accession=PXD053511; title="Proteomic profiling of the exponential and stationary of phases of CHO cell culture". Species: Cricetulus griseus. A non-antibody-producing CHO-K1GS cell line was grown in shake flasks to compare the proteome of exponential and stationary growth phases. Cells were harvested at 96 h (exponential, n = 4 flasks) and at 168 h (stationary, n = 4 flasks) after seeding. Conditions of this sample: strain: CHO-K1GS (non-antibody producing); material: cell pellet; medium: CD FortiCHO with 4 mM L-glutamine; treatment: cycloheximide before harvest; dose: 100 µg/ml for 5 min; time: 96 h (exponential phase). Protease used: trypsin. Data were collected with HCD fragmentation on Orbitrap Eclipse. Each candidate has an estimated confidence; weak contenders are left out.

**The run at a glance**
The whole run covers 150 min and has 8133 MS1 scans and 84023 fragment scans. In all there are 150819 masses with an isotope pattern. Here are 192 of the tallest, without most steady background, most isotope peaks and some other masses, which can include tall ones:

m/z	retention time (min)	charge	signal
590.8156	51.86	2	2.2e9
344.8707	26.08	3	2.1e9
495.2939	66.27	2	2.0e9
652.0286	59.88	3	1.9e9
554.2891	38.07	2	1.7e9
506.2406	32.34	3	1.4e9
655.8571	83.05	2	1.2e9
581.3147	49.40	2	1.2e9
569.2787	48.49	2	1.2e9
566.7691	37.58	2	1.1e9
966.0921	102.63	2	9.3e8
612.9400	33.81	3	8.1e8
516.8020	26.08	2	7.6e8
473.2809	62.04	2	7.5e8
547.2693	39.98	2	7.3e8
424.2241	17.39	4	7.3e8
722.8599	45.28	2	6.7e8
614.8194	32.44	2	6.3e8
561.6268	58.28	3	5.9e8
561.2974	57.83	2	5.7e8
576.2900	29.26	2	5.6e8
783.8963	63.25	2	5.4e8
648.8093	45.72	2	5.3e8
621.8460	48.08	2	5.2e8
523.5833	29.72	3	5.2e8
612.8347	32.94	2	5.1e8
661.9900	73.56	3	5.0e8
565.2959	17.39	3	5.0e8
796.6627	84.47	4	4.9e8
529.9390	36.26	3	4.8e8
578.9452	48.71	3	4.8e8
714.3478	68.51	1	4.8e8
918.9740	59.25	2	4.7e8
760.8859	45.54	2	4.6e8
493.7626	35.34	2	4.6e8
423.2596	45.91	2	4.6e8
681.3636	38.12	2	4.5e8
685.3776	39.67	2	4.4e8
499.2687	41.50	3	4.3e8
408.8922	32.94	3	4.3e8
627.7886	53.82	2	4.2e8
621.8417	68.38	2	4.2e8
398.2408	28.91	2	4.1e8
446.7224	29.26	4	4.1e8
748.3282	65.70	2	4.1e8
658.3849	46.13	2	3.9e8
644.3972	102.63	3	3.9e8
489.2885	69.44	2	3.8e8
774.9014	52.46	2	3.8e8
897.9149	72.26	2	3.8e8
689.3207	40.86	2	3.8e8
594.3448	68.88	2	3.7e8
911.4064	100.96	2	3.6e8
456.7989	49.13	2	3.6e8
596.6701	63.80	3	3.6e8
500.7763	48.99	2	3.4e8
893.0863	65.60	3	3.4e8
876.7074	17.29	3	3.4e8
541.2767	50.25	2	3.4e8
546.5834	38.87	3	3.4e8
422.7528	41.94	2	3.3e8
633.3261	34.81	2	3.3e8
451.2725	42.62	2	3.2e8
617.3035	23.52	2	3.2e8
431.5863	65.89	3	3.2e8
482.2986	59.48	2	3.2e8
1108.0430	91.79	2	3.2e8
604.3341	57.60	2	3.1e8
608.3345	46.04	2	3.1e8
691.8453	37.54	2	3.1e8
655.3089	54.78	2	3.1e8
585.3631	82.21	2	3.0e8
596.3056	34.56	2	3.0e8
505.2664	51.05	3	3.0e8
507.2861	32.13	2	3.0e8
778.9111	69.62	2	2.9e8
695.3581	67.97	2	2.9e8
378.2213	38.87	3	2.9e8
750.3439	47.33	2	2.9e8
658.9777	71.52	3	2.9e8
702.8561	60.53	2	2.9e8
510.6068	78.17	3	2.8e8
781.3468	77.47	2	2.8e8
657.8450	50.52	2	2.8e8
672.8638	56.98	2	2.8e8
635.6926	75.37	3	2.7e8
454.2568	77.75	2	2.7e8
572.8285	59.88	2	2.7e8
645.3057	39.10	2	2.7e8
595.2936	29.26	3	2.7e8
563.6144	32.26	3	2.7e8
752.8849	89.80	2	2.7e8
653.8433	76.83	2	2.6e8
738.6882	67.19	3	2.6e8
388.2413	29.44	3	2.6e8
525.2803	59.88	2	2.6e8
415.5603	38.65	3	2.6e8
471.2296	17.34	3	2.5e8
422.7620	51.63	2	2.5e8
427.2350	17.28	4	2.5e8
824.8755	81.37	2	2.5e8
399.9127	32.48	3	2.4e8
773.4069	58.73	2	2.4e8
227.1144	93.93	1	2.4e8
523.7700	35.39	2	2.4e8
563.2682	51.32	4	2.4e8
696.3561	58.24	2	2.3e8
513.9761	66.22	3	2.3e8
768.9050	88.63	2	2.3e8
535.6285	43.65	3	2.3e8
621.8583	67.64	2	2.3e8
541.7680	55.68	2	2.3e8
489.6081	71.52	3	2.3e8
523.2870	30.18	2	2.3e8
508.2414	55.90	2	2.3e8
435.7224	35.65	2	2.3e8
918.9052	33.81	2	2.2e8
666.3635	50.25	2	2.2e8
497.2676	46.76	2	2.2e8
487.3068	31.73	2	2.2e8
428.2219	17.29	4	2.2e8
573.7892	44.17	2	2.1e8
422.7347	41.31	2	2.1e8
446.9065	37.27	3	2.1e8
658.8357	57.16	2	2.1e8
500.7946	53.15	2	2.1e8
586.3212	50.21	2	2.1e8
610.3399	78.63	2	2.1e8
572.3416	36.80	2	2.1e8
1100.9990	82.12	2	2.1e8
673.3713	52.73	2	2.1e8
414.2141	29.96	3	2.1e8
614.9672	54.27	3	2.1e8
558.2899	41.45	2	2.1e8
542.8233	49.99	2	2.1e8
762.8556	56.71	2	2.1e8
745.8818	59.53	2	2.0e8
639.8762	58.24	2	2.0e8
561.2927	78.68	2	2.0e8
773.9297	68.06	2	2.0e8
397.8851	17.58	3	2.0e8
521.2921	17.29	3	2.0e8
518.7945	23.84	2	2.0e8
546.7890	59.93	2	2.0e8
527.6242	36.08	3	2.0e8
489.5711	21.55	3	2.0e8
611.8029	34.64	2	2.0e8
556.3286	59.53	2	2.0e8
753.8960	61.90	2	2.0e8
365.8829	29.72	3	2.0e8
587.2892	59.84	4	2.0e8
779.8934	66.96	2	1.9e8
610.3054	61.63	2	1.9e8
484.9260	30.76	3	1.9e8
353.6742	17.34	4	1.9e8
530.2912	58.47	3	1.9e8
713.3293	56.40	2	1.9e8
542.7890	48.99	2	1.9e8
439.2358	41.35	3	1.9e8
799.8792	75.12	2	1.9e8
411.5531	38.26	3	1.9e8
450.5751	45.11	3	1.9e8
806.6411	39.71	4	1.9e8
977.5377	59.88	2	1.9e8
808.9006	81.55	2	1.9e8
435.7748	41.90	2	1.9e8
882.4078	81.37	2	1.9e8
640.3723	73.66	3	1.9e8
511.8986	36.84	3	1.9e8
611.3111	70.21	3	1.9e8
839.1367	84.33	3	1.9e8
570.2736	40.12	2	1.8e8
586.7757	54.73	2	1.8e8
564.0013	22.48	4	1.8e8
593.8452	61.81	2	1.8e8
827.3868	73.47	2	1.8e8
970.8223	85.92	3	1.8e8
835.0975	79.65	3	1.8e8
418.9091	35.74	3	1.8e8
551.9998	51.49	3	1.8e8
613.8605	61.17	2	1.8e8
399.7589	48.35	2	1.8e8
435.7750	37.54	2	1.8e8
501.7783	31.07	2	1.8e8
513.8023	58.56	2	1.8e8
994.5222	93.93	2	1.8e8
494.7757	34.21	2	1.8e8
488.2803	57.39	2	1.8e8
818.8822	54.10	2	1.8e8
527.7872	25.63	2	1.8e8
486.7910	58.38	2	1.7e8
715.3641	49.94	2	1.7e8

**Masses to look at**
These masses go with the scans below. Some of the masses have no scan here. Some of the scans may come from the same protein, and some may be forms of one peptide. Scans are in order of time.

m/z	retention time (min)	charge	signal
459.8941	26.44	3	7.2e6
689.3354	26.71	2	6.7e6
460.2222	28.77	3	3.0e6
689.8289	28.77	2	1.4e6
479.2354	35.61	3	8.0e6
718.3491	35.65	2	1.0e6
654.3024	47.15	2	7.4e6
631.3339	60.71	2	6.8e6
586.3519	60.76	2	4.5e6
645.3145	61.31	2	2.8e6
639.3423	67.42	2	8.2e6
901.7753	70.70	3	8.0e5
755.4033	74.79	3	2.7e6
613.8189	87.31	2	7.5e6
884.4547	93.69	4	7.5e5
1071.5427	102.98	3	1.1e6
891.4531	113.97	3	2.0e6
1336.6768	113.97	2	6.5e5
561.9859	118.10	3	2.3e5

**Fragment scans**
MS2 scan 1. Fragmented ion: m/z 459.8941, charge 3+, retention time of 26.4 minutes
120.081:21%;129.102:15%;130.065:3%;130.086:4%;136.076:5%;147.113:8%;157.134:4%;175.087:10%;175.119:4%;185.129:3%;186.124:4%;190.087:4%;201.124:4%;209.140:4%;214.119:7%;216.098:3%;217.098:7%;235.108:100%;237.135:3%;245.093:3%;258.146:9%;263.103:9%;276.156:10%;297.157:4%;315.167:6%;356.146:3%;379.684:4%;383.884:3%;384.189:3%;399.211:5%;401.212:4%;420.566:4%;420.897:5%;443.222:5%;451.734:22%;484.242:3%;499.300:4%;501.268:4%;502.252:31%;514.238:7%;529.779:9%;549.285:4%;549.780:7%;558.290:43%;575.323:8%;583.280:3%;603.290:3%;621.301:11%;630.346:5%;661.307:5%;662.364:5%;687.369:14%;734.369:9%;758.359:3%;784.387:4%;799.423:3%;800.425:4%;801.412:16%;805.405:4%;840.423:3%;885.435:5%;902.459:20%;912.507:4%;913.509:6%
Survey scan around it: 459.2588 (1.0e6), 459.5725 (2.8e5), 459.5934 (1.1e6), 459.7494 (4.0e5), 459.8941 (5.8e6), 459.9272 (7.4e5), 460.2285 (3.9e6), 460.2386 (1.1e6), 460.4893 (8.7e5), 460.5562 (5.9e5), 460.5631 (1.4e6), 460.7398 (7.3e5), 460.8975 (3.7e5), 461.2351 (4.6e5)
What each peak is:
| m/z | ion |
|---|---|
| 147.11 | y1 +K |
| 276.16 | y2 +E |
| 502.25 | y4 +PE |
| 630.35 | y5 +K |
| 687.37 | y6 +G |
| 801.41 | y7 +N |
| 401.21 | y7 2+ |
| 902.46 | y8 +T |
| 451.73 | y8 2+ |
| 501.27 | y9 2+ +V |
| 529.78 | y10 2+ +G |
| 558.29 | y11 2+ +G |
| 263.10 | b2 +DF |
| 129.10 | y1-H2O |
| 130.09 | y1-NH3 |
| 258.15 | y2-H2O |
| 484.24 | y4-H2O |
| 784.39 | y7-NH3 |
| 885.44 | y8-NH3 |
| 443.22 | y8-NH3 2+ |
| 549.29 | y11-H2O 2+ |
| 549.78 | y11-NH3 2+ |
| 245.09 | b2-H2O |
| 235.11 | a2 |
| 186.12 | int. GK |
| 201.12 | int. VT |
| 214.12 | int. GGV |
| 216.10 | int. TN |
| 297.16 | int. VTN-H2O |
| 315.17 | int. VTN |
| 356.15 | int. PEE |
| 120.08 | F immonium |
Top hit: DFGGVTNGKPEEK
Posterior probability: 99%
Source protein: Complex I assembly factor ACAD9, mitochondrial (Acad9, A0A061IML4)
Probably co-isolated: VQHVIHYQVPR, 3+, precursor 459.26. Ions: y1 175.12, y4 499.30, y5 662.36, y6 799.42, y7 912.51

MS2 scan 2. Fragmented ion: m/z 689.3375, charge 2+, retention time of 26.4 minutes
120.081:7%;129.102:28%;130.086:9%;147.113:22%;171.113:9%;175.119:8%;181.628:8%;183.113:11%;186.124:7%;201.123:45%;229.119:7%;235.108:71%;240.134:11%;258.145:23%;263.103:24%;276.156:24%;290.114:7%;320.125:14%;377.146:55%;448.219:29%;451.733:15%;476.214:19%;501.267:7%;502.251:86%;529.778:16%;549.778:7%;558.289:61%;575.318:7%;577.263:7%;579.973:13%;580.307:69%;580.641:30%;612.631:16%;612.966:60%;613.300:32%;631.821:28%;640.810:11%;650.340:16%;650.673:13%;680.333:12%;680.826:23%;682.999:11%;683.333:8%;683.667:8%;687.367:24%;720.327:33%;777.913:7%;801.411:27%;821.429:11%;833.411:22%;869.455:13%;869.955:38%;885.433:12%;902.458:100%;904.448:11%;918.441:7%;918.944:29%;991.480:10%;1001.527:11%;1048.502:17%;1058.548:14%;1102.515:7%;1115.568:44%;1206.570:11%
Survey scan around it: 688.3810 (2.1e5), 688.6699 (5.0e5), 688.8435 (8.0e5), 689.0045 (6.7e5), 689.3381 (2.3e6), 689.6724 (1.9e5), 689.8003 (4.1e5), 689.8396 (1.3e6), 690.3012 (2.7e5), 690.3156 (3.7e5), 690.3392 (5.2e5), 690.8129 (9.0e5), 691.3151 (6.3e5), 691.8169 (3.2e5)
The same neutral mass as scan 1, in a different charge state and at about the same time. Recurring here: that scan's y4, y6, y7, y8, y8 2+, y9 2+, y10 2+ and y11 2+.
What each peak is:
| m/z | ion |
|---|---|
| 147.11 | y1 +K |
| 276.16 | y2 +E |
| 502.25 | y4 +PE |
| 687.37 | y6 +GK |
| 801.41 | y7 +N |
| 902.46 | y8 +T |
| 451.73 | y8 2+ |
| 1001.53 | y9 +V |
| 501.27 | y9 2+ |
| 1058.55 | y10 +G |
| 529.78 | y10 2+ |
| 1115.57 | y11 +G |
| 558.29 | y11 2+ |
| 631.82 | y12 2+ +F |
| 263.10 | b2 +DF |
| 320.13 | b3 +G |
| 377.15 | b4 +G |
| 476.21 | b5 +V |
| 577.26 | b6 +T |
| 1102.52 | b11 |
| 129.10 | y1-H2O |
| 130.09 | y1-NH3 |
| 258.15 | y2-H2O |
| 885.43 | y8-NH3 |
| 549.78 | y11-NH3 2+ |
| 235.11 | a2 |
| 448.22 | a5 |
| 680.33 | p-H2O 2+ |
| 680.83 | p-NH3 2+ |
| 183.11 | int. VT-H2O |
| 186.12 | int. GK |
| 201.12 | int. VT |
| 120.08 | F immonium |
Top hit: DFGGVTNGKPEEK
Posterior probability: 99%
Source protein: Complex I assembly factor ACAD9, mitochondrial (Acad9, A0A061IML4)

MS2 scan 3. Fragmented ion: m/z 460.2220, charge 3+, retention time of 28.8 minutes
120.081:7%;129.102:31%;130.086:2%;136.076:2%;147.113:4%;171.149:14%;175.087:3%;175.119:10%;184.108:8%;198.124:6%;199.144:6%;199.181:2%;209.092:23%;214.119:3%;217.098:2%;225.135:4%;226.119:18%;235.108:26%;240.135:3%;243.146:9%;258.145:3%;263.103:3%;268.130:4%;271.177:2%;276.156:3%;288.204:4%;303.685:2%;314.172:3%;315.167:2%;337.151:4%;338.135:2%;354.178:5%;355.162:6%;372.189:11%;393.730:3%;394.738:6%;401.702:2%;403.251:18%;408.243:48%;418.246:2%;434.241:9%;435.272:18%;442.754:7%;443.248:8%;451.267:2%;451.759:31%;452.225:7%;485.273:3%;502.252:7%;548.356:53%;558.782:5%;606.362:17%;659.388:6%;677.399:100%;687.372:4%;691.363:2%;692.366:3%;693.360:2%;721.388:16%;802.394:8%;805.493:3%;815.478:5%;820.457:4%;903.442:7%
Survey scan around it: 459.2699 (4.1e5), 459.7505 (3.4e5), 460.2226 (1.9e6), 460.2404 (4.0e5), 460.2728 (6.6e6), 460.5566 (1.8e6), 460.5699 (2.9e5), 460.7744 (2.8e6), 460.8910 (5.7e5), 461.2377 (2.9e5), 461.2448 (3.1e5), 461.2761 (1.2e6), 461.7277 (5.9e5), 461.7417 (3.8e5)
Relative to scan 1, the neutral mass is about 0.98 Da heavier. Shared peaks include scan 1's b2, y1, y2, y4 and y6. Moved by the same mass, divided by the ion's charge: that scan's y7 to 802.39, y7 2+ to 401.70, y8 to 903.44, y8 2+ to 452.23, y11 2+ to 558.78.
What each peak is:
| m/z | ion |
|---|---|
| 147.11 | y1 +K |
| 276.16 | y2 +E |
| 502.25 | y4 +PE |
| 687.37 | y6 +GK |
| 802.39 | y7 +N[Deamidated] |
| 401.70 | y7 2+ |
| 903.44 | y8 +T |
| 452.23 | y8 2+ |
| 558.78 | y11 2+ +GGV |
| 263.10 | b2 +DF |
| 129.10 | y1-H2O |
| 130.09 | y1-NH3 |
| 258.15 | y2-H2O |
| 235.11 | a2 |
| 120.08 | F immonium |
Top hit: DFGGVTN[Deamidated]GKPEEK
Posterior probability: 90%
Source protein: Complex I assembly factor ACAD9, mitochondrial (Acad9, A0A061IML4)

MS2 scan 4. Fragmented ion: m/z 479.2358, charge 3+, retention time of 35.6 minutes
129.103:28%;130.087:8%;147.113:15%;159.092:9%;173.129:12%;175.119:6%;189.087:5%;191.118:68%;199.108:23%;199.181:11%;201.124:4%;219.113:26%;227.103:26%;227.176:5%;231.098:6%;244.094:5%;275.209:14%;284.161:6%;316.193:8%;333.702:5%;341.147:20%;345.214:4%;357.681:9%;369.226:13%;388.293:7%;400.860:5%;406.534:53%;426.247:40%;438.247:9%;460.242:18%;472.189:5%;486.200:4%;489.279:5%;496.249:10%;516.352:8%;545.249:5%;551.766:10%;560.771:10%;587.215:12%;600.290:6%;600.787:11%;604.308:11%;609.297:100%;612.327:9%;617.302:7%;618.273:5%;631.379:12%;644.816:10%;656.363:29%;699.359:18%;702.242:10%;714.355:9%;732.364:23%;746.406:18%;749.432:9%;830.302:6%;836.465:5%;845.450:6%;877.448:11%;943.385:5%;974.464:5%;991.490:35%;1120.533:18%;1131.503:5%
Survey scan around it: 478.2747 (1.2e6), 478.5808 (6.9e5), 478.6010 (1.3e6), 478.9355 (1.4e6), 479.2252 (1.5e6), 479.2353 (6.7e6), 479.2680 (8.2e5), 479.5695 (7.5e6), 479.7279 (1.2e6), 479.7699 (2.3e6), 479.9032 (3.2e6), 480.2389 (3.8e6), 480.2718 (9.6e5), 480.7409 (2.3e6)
What each peak is:
| m/z | ion |
|---|---|
| 147.11 | y1 +K |
| 275.21 | y2 +K |
| 388.29 | y3 +I |
| 516.35 | y4 +Q |
| 631.38 | y5 +D |
| 316.19 | y5 2+ |
| 746.41 | y6 +D |
| 877.45 | y7 +M |
| 991.49 | y8 +N |
| 496.25 | y8 2+ |
| 1120.53 | y9 +E |
| 560.77 | y9 2+ |
| 609.30 | y10 2+ +P |
| 406.53 | y10 3+ |
| 644.82 | y11 2+ +A |
| 219.11 | b2 +FA |
| 129.10 | y1-H2O |
| 130.09 | y1-NH3 |
| 974.46 | y8-NH3 |
| 551.77 | y9-H2O 2+ |
| 600.29 | y10-H2O 2+ |
| 600.79 | y10-NH3 2+ |
| 191.12 | a2 |
| 199.11 | int. PE-CO |
| 227.10 | int. PE |
| 244.09 | int. EN |
| 341.15 | int. PEN |
| 472.19 | int. PENM |
| 587.22 | int. PENMD |
| 702.24 | int. PENMDD |
Top hit: FAPENMDDQIKK
Posterior probability: 99%
Source protein: Complex I assembly factor ACAD9, mitochondrial (Acad9, A0A061IML4)
Probably co-isolated: EESWGPPR, 2+, precursor 479.23. Ions: y1 175.12, y3 369.23, y4 426.25, y5 612.33, y6 699.36

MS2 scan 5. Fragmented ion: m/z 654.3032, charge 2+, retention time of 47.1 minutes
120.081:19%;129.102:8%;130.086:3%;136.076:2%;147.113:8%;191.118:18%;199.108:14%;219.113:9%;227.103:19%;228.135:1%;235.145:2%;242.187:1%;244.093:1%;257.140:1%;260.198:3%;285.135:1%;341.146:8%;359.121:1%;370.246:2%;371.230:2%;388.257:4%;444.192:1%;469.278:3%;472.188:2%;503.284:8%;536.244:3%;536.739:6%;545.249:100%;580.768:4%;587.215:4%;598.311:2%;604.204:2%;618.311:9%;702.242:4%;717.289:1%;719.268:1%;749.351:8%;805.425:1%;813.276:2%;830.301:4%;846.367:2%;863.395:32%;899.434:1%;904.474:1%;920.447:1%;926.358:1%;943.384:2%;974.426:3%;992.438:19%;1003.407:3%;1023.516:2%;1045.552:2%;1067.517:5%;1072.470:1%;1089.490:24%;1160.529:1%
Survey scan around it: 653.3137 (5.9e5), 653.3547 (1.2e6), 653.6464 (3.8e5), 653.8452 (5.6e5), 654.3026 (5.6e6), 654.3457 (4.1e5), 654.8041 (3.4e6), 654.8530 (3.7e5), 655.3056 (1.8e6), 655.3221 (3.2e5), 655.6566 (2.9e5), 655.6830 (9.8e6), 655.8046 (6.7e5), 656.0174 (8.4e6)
Compared with scan 4, this peptide measures about 128.09 Da lighter. Recurring here: scan 4's b2 and y1. Moved by the same mass: scan 4's y3 to 260.20 (y2 here), y4 to 388.26 (y3 here), y5 to 503.28 (y4 here), y6 to 618.31 (y5 here), y7 to 749.35 (y6 here).
What each peak is:
| m/z | ion |
|---|---|
| 147.11 | y1 +K |
| 260.20 | y2 +I |
| 388.26 | y3 +Q |
| 503.28 | y4 +D |
| 618.31 | y5 +D |
| 749.35 | y6 +M |
| 863.40 | y7 +N |
| 992.44 | y8 +E |
| 1089.49 | y9 +P |
| 545.25 | y9 2+ |
| 1160.53 | y10 +A |
| 580.77 | y10 2+ |
| 219.11 | b2 +FA |
| 129.10 | y1-H2O |
| 130.09 | y1-NH3 |
| 242.19 | y2-H2O |
| 370.25 | y3-H2O |
| 371.23 | y3-NH3 |
| 846.37 | y7-NH3 |
| 974.43 | y8-H2O |
| 1072.47 | y9-NH3 |
| 536.24 | y9-H2O 2+ |
| 536.74 | y9-NH3 2+ |
| 191.12 | a2 |
| 199.11 | int. PE-CO |
| 227.10 | int. PE |
| 244.09 | int. EN |
| 341.15 | int. PEN |
| 359.12 | int. DDQ |
| 472.19 | int. PENM |
| 587.22 | int. PENMD |
| 702.24 | int. PENMDD |
| 120.08 | F immonium |
Top hit: FAPENMDDQIK
Posterior probability: 99%
Source protein: Complex I assembly factor ACAD9, mitochondrial (Acad9, A0A061IML4)

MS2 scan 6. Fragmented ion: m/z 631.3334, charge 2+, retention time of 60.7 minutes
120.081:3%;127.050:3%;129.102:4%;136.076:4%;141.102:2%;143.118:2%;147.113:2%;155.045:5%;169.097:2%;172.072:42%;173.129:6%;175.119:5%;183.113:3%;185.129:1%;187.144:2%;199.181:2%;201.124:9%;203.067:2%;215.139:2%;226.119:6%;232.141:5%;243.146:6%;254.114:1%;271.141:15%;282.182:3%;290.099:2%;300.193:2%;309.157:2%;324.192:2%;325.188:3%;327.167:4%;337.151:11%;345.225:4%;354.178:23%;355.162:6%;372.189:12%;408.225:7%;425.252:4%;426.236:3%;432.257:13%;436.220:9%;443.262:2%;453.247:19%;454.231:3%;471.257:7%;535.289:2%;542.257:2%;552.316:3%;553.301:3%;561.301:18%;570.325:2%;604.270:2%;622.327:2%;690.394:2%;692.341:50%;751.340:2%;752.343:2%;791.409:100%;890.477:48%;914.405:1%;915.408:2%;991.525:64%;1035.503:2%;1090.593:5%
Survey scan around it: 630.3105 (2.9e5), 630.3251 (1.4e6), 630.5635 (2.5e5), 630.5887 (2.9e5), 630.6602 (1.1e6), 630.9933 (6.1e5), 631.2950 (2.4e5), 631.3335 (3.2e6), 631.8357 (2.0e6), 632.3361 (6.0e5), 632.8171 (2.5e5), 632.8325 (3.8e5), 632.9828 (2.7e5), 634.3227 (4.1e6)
What each peak is:
| m/z | ion |
|---|---|
| 175.12 | y1 +R |
| 232.14 | y2 +G |
| 345.23 | y3 +I |
| 432.26 | y4 +S |
| 561.30 | y5 +E |
| 692.34 | y6 +M |
| 791.41 | y7 +V |
| 890.48 | y8 +V |
| 991.53 | y9 +T |
| 1090.59 | y10 +V |
| 172.07 | b2 +GN |
| 271.14 | b3 +V |
| 372.19 | b4 +T |
| 471.26 | b5 +V |
| 570.33 | b6 +V |
| 155.05 | b2-NH3 |
| 254.11 | b3-NH3 |
| 354.18 | b4-H2O |
| 355.16 | b4-NH3 |
| 453.25 | b5-H2O |
| 454.23 | b5-NH3 |
| 552.32 | b6-H2O |
| 553.30 | b6-NH3 |
| 243.15 | a3 |
| 443.26 | a5 |
| 622.33 | p-H2O 2+ |
| 173.13 | int. VT-CO |
| 183.11 | int. VT-H2O |
| 201.12 | int. VT |
| 282.18 | int. VTV-H2O |
| 300.19 | int. VTV |
Top hit: GNVTVVMESIGR
Posterior probability: 99%
Source protein: Complex I assembly factor ACAD9, mitochondrial (Acad9, A0A061IML4)

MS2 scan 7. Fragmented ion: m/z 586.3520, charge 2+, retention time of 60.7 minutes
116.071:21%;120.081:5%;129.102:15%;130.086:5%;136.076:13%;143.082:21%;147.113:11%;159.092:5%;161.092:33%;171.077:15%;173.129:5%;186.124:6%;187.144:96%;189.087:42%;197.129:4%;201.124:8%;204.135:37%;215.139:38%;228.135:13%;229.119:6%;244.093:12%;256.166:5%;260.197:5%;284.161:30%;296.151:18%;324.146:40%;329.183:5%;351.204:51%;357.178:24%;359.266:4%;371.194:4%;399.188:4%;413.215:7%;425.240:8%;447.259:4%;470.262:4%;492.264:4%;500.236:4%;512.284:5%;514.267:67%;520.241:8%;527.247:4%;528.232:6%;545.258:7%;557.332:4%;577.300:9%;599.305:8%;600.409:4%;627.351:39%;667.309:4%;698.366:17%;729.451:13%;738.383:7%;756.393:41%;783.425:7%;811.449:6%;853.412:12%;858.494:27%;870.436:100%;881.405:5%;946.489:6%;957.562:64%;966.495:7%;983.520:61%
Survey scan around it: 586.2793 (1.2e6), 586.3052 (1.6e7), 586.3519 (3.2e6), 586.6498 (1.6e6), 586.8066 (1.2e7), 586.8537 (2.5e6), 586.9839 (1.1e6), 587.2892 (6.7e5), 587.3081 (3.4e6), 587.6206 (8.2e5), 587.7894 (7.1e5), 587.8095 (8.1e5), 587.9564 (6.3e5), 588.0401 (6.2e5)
What each peak is:
| m/z | ion |
|---|---|
| 147.11 | y1 +K |
| 260.20 | y2 +L |
| 359.27 | y3 +V |
| 600.41 | y5 +QL |
| 729.45 | y6 +E |
| 858.49 | y7 +E |
| 957.56 | y8 +V |
| 215.14 | b2 +TI |
| 129.10 | y1-H2O |
| 130.09 | y1-NH3 |
| 197.13 | b2-H2O |
| 425.24 | b4-H2O |
| 187.14 | a2 |
| 371.19 | int. EQL |
| 470.26 | int. EQLV |
| 500.24 | int. EEQL |
Top hit: TIVEEQLVLK
Posterior probability: 99%
Source protein: Complex I assembly factor ACAD9, mitochondrial (Acad9, A0A061IML4)

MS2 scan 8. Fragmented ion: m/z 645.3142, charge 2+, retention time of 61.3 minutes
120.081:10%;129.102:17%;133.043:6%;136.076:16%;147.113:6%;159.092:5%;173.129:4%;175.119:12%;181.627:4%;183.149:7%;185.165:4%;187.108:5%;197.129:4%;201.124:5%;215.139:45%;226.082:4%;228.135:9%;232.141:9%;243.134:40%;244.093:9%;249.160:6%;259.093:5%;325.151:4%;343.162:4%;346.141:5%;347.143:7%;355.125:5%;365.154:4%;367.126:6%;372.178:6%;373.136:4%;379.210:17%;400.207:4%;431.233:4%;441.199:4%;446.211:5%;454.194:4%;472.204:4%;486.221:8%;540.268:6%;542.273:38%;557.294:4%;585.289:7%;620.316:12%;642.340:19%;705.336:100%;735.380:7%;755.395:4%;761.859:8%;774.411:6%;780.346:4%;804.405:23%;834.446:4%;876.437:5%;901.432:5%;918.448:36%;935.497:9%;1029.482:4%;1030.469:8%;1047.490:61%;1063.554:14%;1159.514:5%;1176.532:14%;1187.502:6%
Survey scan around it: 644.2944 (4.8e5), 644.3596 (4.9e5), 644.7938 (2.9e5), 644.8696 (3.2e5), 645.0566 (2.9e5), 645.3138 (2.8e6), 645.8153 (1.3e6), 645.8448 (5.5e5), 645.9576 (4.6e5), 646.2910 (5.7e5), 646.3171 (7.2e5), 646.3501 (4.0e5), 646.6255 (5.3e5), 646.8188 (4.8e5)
What each peak is:
| m/z | ion |
|---|---|
| 175.12 | y1 +R |
| 232.14 | y2 +G |
| 379.21 | y3 +F |
| 542.27 | y4 +Y |
| 705.34 | y5 +Y |
| 804.41 | y6 +V |
| 918.45 | y7 +N |
| 1047.49 | y8 +E |
| 1176.53 | y9 +E |
| 243.13 | b2 +LE |
| 372.18 | b3 +E |
| 486.22 | b4 +N |
| 585.29 | b5 +V |
| 1029.48 | y8-H2O |
| 1030.47 | y8-NH3 |
| 1159.51 | y9-NH3 |
| 215.14 | a2 |
| 557.29 | a5 |
| 226.08 | int. EN-H2O |
| 244.09 | int. EN |
| 259.09 | int. EE |
| 325.15 | int. ENV-H2O |
| 343.16 | int. ENV |
| 355.13 | int. EEN-H2O |
| 373.14 | int. EEN |
| 472.20 | int. EENV |
| 120.08 | F immonium |
| 136.08 | Y immonium |
Top hit: LEENVYYFGR
Posterior probability: 99%
Source protein: Complex I assembly factor ACAD9, mitochondrial (Acad9, A0A061IML4)

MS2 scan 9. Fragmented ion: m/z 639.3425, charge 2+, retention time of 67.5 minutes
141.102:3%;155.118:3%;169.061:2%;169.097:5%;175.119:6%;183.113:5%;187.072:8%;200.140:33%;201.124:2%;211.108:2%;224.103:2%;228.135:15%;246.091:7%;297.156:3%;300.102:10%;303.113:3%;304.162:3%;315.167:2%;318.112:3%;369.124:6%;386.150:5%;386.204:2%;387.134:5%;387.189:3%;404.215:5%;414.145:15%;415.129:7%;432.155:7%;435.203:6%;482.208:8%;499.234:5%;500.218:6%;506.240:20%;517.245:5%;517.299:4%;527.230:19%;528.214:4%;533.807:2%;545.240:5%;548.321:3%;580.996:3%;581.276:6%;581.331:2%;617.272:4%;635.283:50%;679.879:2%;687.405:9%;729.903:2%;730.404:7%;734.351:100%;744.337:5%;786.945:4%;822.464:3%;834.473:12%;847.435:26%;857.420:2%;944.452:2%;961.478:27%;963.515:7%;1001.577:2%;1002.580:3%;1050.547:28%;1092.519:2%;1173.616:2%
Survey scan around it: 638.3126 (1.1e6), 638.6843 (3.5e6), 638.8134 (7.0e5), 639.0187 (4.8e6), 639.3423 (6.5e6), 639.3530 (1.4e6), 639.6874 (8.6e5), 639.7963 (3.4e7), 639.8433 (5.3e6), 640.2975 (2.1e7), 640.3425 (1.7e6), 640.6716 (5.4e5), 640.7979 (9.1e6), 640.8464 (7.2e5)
What each peak is:
| m/z | ion |
|---|---|
| 404.22 | y3 +QEK |
| 517.30 | y4 +I |
| 687.41 | y6 +GL |
| 834.47 | y7 +F |
| 963.52 | y8 +E |
| 1050.55 | y9 +S |
| 228.14 | b2 +NL |
| 315.17 | b3 +S |
| 386.20 | y3-H2O |
| 387.19 | y3-NH3 |
| 211.11 | b2-NH3 |
| 297.16 | b3-H2O |
| 200.14 | a2 |
Top hit: NLSEFGLIQEK
Posterior probability: 99%
Source protein: Complex I assembly factor ACAD9, mitochondrial (Acad9, A0A061IML4)
Probably co-isolated: EGMNIVEAMER, 2+, precursor 639.80. Ions: y1 175.12, b2 187.07, y2 304.16, b3 318.11, b4 432.16, y3 435.20, y4 506.24, b5 545.24, y5 635.28, y6 734.35, y7 847.44, y8 961.48, y9 1092.52

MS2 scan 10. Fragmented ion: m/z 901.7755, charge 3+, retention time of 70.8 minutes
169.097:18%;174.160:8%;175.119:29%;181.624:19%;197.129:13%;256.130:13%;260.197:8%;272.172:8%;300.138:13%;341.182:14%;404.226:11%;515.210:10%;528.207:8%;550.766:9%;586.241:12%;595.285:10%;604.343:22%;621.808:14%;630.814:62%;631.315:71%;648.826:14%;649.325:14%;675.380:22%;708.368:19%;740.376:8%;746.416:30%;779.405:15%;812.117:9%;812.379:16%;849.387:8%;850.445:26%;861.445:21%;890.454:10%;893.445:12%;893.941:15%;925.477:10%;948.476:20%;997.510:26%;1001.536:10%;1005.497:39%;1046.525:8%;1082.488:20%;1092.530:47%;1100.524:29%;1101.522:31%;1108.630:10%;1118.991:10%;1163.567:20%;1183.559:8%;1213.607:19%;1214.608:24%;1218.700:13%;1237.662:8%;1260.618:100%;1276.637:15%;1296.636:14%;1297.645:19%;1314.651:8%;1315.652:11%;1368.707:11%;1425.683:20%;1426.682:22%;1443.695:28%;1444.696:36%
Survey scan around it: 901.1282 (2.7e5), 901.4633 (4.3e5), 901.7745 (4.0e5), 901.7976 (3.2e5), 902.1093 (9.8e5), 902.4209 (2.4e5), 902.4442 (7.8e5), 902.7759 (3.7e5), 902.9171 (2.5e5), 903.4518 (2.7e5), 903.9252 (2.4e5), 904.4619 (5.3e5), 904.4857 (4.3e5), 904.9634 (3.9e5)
What each peak is:
| m/z | ion |
|---|---|
| 175.12 | y1 +R |
| 404.23 | y3 +QT |
| 604.34 | y5 +SI |
| 675.38 | y6 +A |
| 746.42 | y7 +A |
| 861.45 | y8 +D |
| 948.48 | y9 +S |
| 1005.50 | y10 +G |
| 1092.53 | y11 +S |
| 1163.57 | y12 +A |
| 1260.62 | y13 +P |
| 630.81 | y13 2+ |
| 595.29 | b6 |
| 708.37 | b7 +I |
| 779.41 | b8 +A |
| 850.45 | b9 +A |
| 997.51 | b10 +F |
| 1100.52 | b11 +C |
| 550.77 | b11 2+ |
| 1213.61 | b12 +L |
| 1314.65 | b13 +T |
| 1443.70 | b14 +E |
| 621.81 | y13-H2O 2+ |
| 1296.64 | b13-H2O |
| 648.83 | b13-H2O 2+ |
| 1425.68 | b14-H2O |
| 169.10 | int. PA |
| 256.13 | int. PAS |
| 515.21 | int. PASGSD |
| 631.32 | y13 2+ isotope |
| 649.33 | b13-H2O 2+ isotope |
| 1101.52 | b11 isotope |
| 1214.61 | b12 isotope |
| 1297.65 | b13-H2O isotope |
| 1315.65 | b13 isotope |
| 1426.68 | b14-H2O isotope |
| 1444.70 | b14 isotope |
Top hit: LASGEHIAAFCLTEPASGSDAASIQTR
Posterior probability: 99%
Source protein: Complex I assembly factor ACAD9, mitochondrial (Acad9, A0A061IML4)

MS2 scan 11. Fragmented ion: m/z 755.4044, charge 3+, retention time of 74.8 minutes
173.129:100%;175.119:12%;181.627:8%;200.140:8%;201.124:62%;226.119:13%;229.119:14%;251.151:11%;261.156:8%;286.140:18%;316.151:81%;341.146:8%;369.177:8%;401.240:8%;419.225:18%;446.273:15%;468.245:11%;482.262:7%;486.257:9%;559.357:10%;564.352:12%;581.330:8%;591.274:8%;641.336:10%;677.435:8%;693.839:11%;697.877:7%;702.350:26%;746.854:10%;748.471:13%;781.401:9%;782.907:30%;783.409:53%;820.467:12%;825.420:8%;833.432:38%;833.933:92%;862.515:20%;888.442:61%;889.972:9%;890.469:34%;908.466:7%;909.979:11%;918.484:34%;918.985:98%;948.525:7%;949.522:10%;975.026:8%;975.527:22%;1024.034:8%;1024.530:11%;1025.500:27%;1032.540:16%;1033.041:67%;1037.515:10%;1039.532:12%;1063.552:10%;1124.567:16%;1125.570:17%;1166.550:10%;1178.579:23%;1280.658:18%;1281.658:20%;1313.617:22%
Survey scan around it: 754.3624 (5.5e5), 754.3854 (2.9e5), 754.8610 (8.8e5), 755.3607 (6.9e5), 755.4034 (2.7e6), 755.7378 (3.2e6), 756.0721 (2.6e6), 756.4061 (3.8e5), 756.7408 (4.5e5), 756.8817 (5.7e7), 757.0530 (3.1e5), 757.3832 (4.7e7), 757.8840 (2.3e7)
What each peak is:
| m/z | ion |
|---|---|
| 261.16 | y2 +NK |
| 419.23 | y4 +SA |
| 591.27 | y6 +GD |
| 888.44 | y9 +PSL |
| 1025.50 | y10 +H |
| 1124.57 | y11 +V |
| 1280.66 | y13 +GV |
| 782.91 | y16 2+ +GNL |
| 833.43 | y17 2+ +T |
| 889.97 | y18 2+ +L |
| 918.48 | y19 2+ +G |
| 975.03 | y20 2+ +L |
| 1032.54 | y21 2+ +D |
| 201.12 | b2 +TV |
| 316.15 | b3 +D |
| 486.26 | b5 +LG |
| 909.98 | y19-NH3 2+ |
| 1024.03 | y21-NH3 2+ |
| 468.25 | b5-H2O |
| 581.33 | b6-H2O |
| 1024.53 | b11-NH3 |
| 173.13 | a2 |
| 229.12 | int. DL |
| 286.14 | int. DLG |
| 783.41 | y16 2+ isotope |
| 1125.57 | y11 isotope |
| 1281.66 | y13 isotope |
Top hit: TVDLGLTGNLGVVHPSLGDSANK
Posterior probability: 99%
Source protein: Complex I assembly factor ACAD9, mitochondrial (Acad9, A0A061IML4)

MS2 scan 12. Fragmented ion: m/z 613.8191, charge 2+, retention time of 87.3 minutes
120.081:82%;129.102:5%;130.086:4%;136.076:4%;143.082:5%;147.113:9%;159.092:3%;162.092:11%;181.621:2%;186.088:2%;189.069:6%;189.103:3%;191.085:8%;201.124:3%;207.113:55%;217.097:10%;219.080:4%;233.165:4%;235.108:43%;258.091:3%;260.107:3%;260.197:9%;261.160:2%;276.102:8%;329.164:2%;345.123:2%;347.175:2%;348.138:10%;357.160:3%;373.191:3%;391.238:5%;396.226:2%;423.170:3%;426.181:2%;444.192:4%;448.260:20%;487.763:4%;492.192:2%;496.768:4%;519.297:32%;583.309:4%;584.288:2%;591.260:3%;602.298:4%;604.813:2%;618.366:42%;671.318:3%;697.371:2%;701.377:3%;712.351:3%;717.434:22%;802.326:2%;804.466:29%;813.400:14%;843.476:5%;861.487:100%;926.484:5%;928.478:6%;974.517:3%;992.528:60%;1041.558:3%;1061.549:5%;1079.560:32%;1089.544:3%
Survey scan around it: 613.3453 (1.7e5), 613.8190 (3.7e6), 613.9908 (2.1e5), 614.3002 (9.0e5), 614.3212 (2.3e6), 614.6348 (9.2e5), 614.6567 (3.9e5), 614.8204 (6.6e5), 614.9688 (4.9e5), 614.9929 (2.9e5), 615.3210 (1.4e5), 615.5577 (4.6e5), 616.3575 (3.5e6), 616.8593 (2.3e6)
What each peak is:
| m/z | ion |
|---|---|
| 147.11 | y1 +K |
| 260.20 | y2 +L |
| 391.24 | y3 +M |
| 448.26 | y4 +G |
| 519.30 | y5 +A |
| 618.37 | y6 +V |
| 717.43 | y7 +V |
| 804.47 | y8 +S |
| 861.49 | y9 +G |
| 992.53 | y10 +M |
| 496.77 | y10 2+ |
| 1079.56 | y11 +S |
| 235.11 | b2 +FS |
| 423.17 | b4 +MG |
| 129.10 | y1-H2O |
| 130.09 | y1-NH3 |
| 843.48 | y9-H2O |
| 974.52 | y10-H2O |
| 487.76 | y10-H2O 2+ |
| 1061.55 | y11-H2O |
| 217.10 | b2-H2O |
| 348.14 | b3-H2O |
| 492.19 | b5-H2O |
| 591.26 | b6-H2O |
| 207.11 | a2 |
| 604.81 | p-H2O 2+ |
| 189.07 | int. MG |
| 191.09 | int. SM-CO |
| 219.08 | int. SM |
| 258.09 | int. SMG-H2O |
| 260.11 | int. AGM |
| 276.10 | int. SMG |
| 373.19 | int. AGML |
| 120.08 | F immonium |
Top hit: FSMGSVVAGMLK
Posterior probability: 99%
Source protein: Complex I assembly factor ACAD9, mitochondrial (Acad9, A0A061IML4)
Probably co-isolated: NAEGEATELITETFTSK, 3+, precursor 614.30. Ions: b2 186.09, y5 583.31, y6 712.35, b8 802.33, y7 813.40, y8 926.48

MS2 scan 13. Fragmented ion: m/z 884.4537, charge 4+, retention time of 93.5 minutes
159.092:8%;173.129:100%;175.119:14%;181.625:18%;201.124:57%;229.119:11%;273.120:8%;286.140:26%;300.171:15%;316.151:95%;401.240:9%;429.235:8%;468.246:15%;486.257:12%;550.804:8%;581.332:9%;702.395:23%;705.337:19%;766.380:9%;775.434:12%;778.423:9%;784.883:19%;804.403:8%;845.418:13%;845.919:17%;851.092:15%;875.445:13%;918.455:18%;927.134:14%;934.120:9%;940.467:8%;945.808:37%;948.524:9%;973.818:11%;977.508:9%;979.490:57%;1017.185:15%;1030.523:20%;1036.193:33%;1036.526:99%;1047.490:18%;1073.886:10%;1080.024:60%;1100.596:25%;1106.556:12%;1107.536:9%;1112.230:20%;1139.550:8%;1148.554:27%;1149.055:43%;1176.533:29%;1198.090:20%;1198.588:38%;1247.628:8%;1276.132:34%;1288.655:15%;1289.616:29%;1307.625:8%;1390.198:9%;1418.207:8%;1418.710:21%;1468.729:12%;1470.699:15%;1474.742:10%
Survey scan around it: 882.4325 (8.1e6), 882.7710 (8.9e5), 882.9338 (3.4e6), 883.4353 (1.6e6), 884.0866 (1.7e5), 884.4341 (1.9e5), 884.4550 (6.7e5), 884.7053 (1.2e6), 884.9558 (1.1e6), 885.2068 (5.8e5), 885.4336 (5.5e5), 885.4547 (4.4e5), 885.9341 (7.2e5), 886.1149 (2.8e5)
Against scan 11, this peptide measures about 1270.59 Da heavier. The peaks in common include that scan's b2, b3 and b5. Shifted by that mass, divided by the ion's charge: scan 11's y16 2+ to 1418.21 (y26 2+ here), y17 2+ to 1468.73 (y27 2+ here).
What each peak is:
| m/z | ion |
|---|---|
| 175.12 | y1 +R |
| 705.34 | y5 |
| 804.40 | y6 +V |
| 918.46 | y7 +N |
| 1047.49 | y8 +E |
| 1176.53 | y9 +E |
| 1289.62 | y10 +L |
| 766.38 | y12 2+ +NK |
| 845.42 | y14 2+ +SA |
| 1080.02 | y19 2+ |
| 1148.55 | y20 2+ +H |
| 1198.09 | y21 2+ +V |
| 1247.63 | y22 2+ +V |
| 1276.13 | y23 2+ +G |
| 851.09 | y23 3+ |
| 1418.21 | y26 2+ +GNL |
| 945.81 | y26 3+ |
| 1468.73 | y27 2+ +T |
| 979.49 | y27 3+ |
| 1017.19 | y28 3+ +L |
| 1036.19 | y29 3+ +G |
| 1073.89 | y30 3+ +L |
| 1112.23 | y31 3+ +D |
| 201.12 | b2 +TV |
| 316.15 | b3 +D |
| 429.24 | b4 +L |
| 486.26 | b5 +G |
| 1139.55 | y20-H2O 2+ |
| 468.25 | b5-H2O |
| 581.33 | b6-H2O |
| 173.13 | a2 |
| 401.24 | a4 |
| 229.12 | int. DL |
| 273.12 | int. TGN |
| 286.14 | int. DLG |
| 845.92 | y14 2+ isotope |
| 1036.53 | y29 3+ isotope |
| 1149.06 | y20 2+ isotope |
| 1198.59 | y21 2+ isotope |
| 1418.71 | y26 2+ isotope |
Top hit: TVDLGLTGNLGVVHPSLGDSANKLEENVYYFGR
Posterior probability: 99%
Source protein: Complex I assembly factor ACAD9, mitochondrial (Acad9, A0A061IML4)

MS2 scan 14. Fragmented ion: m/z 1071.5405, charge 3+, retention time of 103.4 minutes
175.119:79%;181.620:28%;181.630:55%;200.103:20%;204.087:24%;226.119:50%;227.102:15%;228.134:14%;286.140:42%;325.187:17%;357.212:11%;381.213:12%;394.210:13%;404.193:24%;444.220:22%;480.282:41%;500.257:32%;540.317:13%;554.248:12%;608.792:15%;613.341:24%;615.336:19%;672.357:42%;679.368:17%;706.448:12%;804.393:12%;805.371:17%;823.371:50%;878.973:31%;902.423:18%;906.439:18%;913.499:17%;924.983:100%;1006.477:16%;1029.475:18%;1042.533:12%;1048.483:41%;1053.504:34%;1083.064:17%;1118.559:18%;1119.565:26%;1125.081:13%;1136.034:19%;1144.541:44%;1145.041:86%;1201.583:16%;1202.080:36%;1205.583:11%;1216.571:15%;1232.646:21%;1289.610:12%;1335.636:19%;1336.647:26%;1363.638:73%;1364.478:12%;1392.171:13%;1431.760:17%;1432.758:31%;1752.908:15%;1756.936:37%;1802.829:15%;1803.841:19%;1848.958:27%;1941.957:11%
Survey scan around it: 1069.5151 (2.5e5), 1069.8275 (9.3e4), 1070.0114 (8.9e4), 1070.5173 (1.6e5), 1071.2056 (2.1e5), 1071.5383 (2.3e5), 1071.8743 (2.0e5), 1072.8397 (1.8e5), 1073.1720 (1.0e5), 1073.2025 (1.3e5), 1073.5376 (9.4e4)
What each peak is:
| m/z | ion |
|---|---|
| 615.34 | y5 |
| 672.36 | y6 +G |
| 913.50 | y8 +LQ |
| 1042.53 | y9 +E |
| 1848.96 | y16 |
| 924.98 | y16 2+ |
| 823.37 | b8 |
| 1048.48 | b10 +PQ |
| 1216.57 | b12 +PA |
| 608.79 | b12 2+ |
| 1363.64 | b13 +F |
| 1335.64 | a13 |
| 394.21 | int. PQPA |
| 679.37 | int. PPEEIL |
| 1336.65 | a13 isotope |
Top hit: ELHSNGGQPQPAFPPEEILQELQGPLEEK as its M+1 isotope
Posterior probability: 90%
Source protein: A-kinase anchor protein 9 isoform X13 (Akap9, A0A9J7F564)

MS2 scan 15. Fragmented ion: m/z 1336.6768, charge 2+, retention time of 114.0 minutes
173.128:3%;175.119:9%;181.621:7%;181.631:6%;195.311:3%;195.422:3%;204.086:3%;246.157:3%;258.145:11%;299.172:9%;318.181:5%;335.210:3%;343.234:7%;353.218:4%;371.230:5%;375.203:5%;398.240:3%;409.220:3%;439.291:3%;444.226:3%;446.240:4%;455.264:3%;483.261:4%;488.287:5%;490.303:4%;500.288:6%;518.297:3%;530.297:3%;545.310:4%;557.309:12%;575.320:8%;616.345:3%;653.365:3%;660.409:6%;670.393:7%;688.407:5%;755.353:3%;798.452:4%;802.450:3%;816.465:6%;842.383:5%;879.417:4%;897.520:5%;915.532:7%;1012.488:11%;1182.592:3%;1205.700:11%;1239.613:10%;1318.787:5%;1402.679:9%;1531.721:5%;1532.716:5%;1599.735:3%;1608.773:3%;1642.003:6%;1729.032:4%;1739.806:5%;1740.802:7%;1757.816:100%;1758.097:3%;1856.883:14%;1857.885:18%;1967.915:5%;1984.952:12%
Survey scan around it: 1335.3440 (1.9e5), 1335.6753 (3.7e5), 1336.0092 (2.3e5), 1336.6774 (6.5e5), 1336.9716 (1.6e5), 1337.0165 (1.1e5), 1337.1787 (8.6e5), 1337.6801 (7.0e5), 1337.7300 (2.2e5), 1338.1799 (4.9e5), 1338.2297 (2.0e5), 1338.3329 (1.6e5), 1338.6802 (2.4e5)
What each peak is:
| m/z | ion |
|---|---|
| 175.12 | y1 +R |
| 246.16 | y2 +A |
| 409.22 | y3 +Y |
| 755.35 | y6 +NTM |
| 842.38 | y7 +S |
| 1012.49 | y9 +GL |
| 1182.59 | y11 +GL |
| 1239.61 | y12 +G |
| 1402.68 | y13 +Y |
| 1531.72 | y14 +E |
| 1757.82 | y16 +PE |
| 879.42 | y16 2+ |
| 1856.88 | y17 +V |
| 1984.95 | y18 +Q |
| 258.15 | b3 +SLG |
| 371.23 | b4 +L |
| 518.30 | b5 +F |
| 575.32 | b6 +G |
| 688.41 | b7 +I |
| 816.47 | b8 +Q |
| 915.53 | b9 +V |
| 1739.81 | y16-H2O |
| 1740.80 | y16-NH3 |
| 1967.92 | y18-NH3 |
| 353.22 | b4-H2O |
| 500.29 | b5-H2O |
| 557.31 | b6-H2O |
| 670.39 | b7-H2O |
| 798.45 | b8-H2O |
| 897.52 | b9-H2O |
| 173.13 | a2 |
| 343.23 | a4 |
| 490.30 | a5 |
| 660.41 | a7 |
| 299.17 | int. GIQ |
| 318.18 | int. GLF |
| 375.20 | int. GLFG |
| 398.24 | int. GIQV |
| 446.24 | int. FGIQ |
| 1532.72 | y14 isotope |
| 1857.89 | y17 isotope |
Top hit: SLGLFGIQVPEEYGGLGLSNTMYAR
Posterior probability: 99%
Source protein: Complex I assembly factor ACAD9, mitochondrial (Acad9, A0A061IML4)

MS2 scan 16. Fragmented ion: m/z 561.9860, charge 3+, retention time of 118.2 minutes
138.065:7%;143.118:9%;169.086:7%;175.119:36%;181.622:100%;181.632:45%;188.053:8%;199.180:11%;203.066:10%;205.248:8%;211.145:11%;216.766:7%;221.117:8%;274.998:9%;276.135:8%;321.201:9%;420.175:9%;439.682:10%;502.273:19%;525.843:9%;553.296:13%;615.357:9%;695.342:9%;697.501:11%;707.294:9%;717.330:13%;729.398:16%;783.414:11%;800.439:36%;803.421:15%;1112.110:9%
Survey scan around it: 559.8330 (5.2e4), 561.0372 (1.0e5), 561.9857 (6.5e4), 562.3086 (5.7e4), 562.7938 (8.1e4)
What each peak is:
| m/z | ion |
|---|---|
| 175.12 | y1 +R |
| 502.27 | y4 +QQA |
| 615.36 | y5 +L |
| 729.40 | y6 +N |
| 800.44 | y7 +A |
| 203.07 | b2 +DS |
| 783.41 | y7-NH3 |
Top hit: DSIITQLIANLQQAR
Posterior probability: 90%
Source protein: A-kinase anchor protein 9 isoform X13 (Akap9, A0A9J7F564)

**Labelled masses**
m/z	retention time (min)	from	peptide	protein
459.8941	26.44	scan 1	DFGGVTNGKPEEK	Acad9
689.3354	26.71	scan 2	DFGGVTNGKPEEK	Acad9
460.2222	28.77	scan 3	DFGGVTN[Deamidated]GKPEEK	Acad9
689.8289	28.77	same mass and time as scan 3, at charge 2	DFGGVTN[Deamidated]GKPEEK	Acad9
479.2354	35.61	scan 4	FAPENMDDQIKK	Acad9
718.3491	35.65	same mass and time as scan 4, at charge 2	FAPENMDDQIKK	Acad9
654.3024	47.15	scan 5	FAPENMDDQIK	Acad9
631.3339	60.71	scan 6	GNVTVVMESIGR	Acad9
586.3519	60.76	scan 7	TIVEEQLVLK	Acad9
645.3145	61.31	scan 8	LEENVYYFGR	Acad9
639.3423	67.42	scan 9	NLSEFGLIQEK	Acad9
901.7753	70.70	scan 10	LASGEHIAAFCLTEPASGSDAASIQTR	Acad9
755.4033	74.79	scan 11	TVDLGLTGNLGVVHPSLGDSANK	Acad9
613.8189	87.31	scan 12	FSMGSVVAGMLK	Acad9
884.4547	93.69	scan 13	TVDLGLTGNLGVVHPSLGDSANKLEENVYYFGR	Acad9
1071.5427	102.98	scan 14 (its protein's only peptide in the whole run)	ELHSNGGQPQPAFPPEEILQELQGPLEEK as its M+1 isotope	Akap9 (rests on one peptide)
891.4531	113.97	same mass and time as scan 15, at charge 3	SLGLFGIQVPEEYGGLGLSNTMYAR	Acad9
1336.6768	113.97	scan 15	SLGLFGIQVPEEYGGLGLSNTMYAR	Acad9
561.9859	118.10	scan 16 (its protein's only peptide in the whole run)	DSIITQLIANLQQAR	Akap9 (rests on one peptide)

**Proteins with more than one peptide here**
- Scans 1, 2, 3, 4, 5, 6, 7, 8, 9, 10, 11, 12, 13 and 15: 12 peptides of Complex I assembly factor ACAD9, mitochondrial (Acad9, A0A061IML4). These scans cover residues 110-134, 176-202, 257-269, 312-323, 342-352, 465-476, 485-517, 529-538 and 596-607 of its 628 residues.
- Scans 14 and 16: 2 peptides of A-kinase anchor protein 9 isoform X13 (Akap9, A0A9J7F564). These scans cover residues 178-192 and 3133-3161 of its 3715 residues.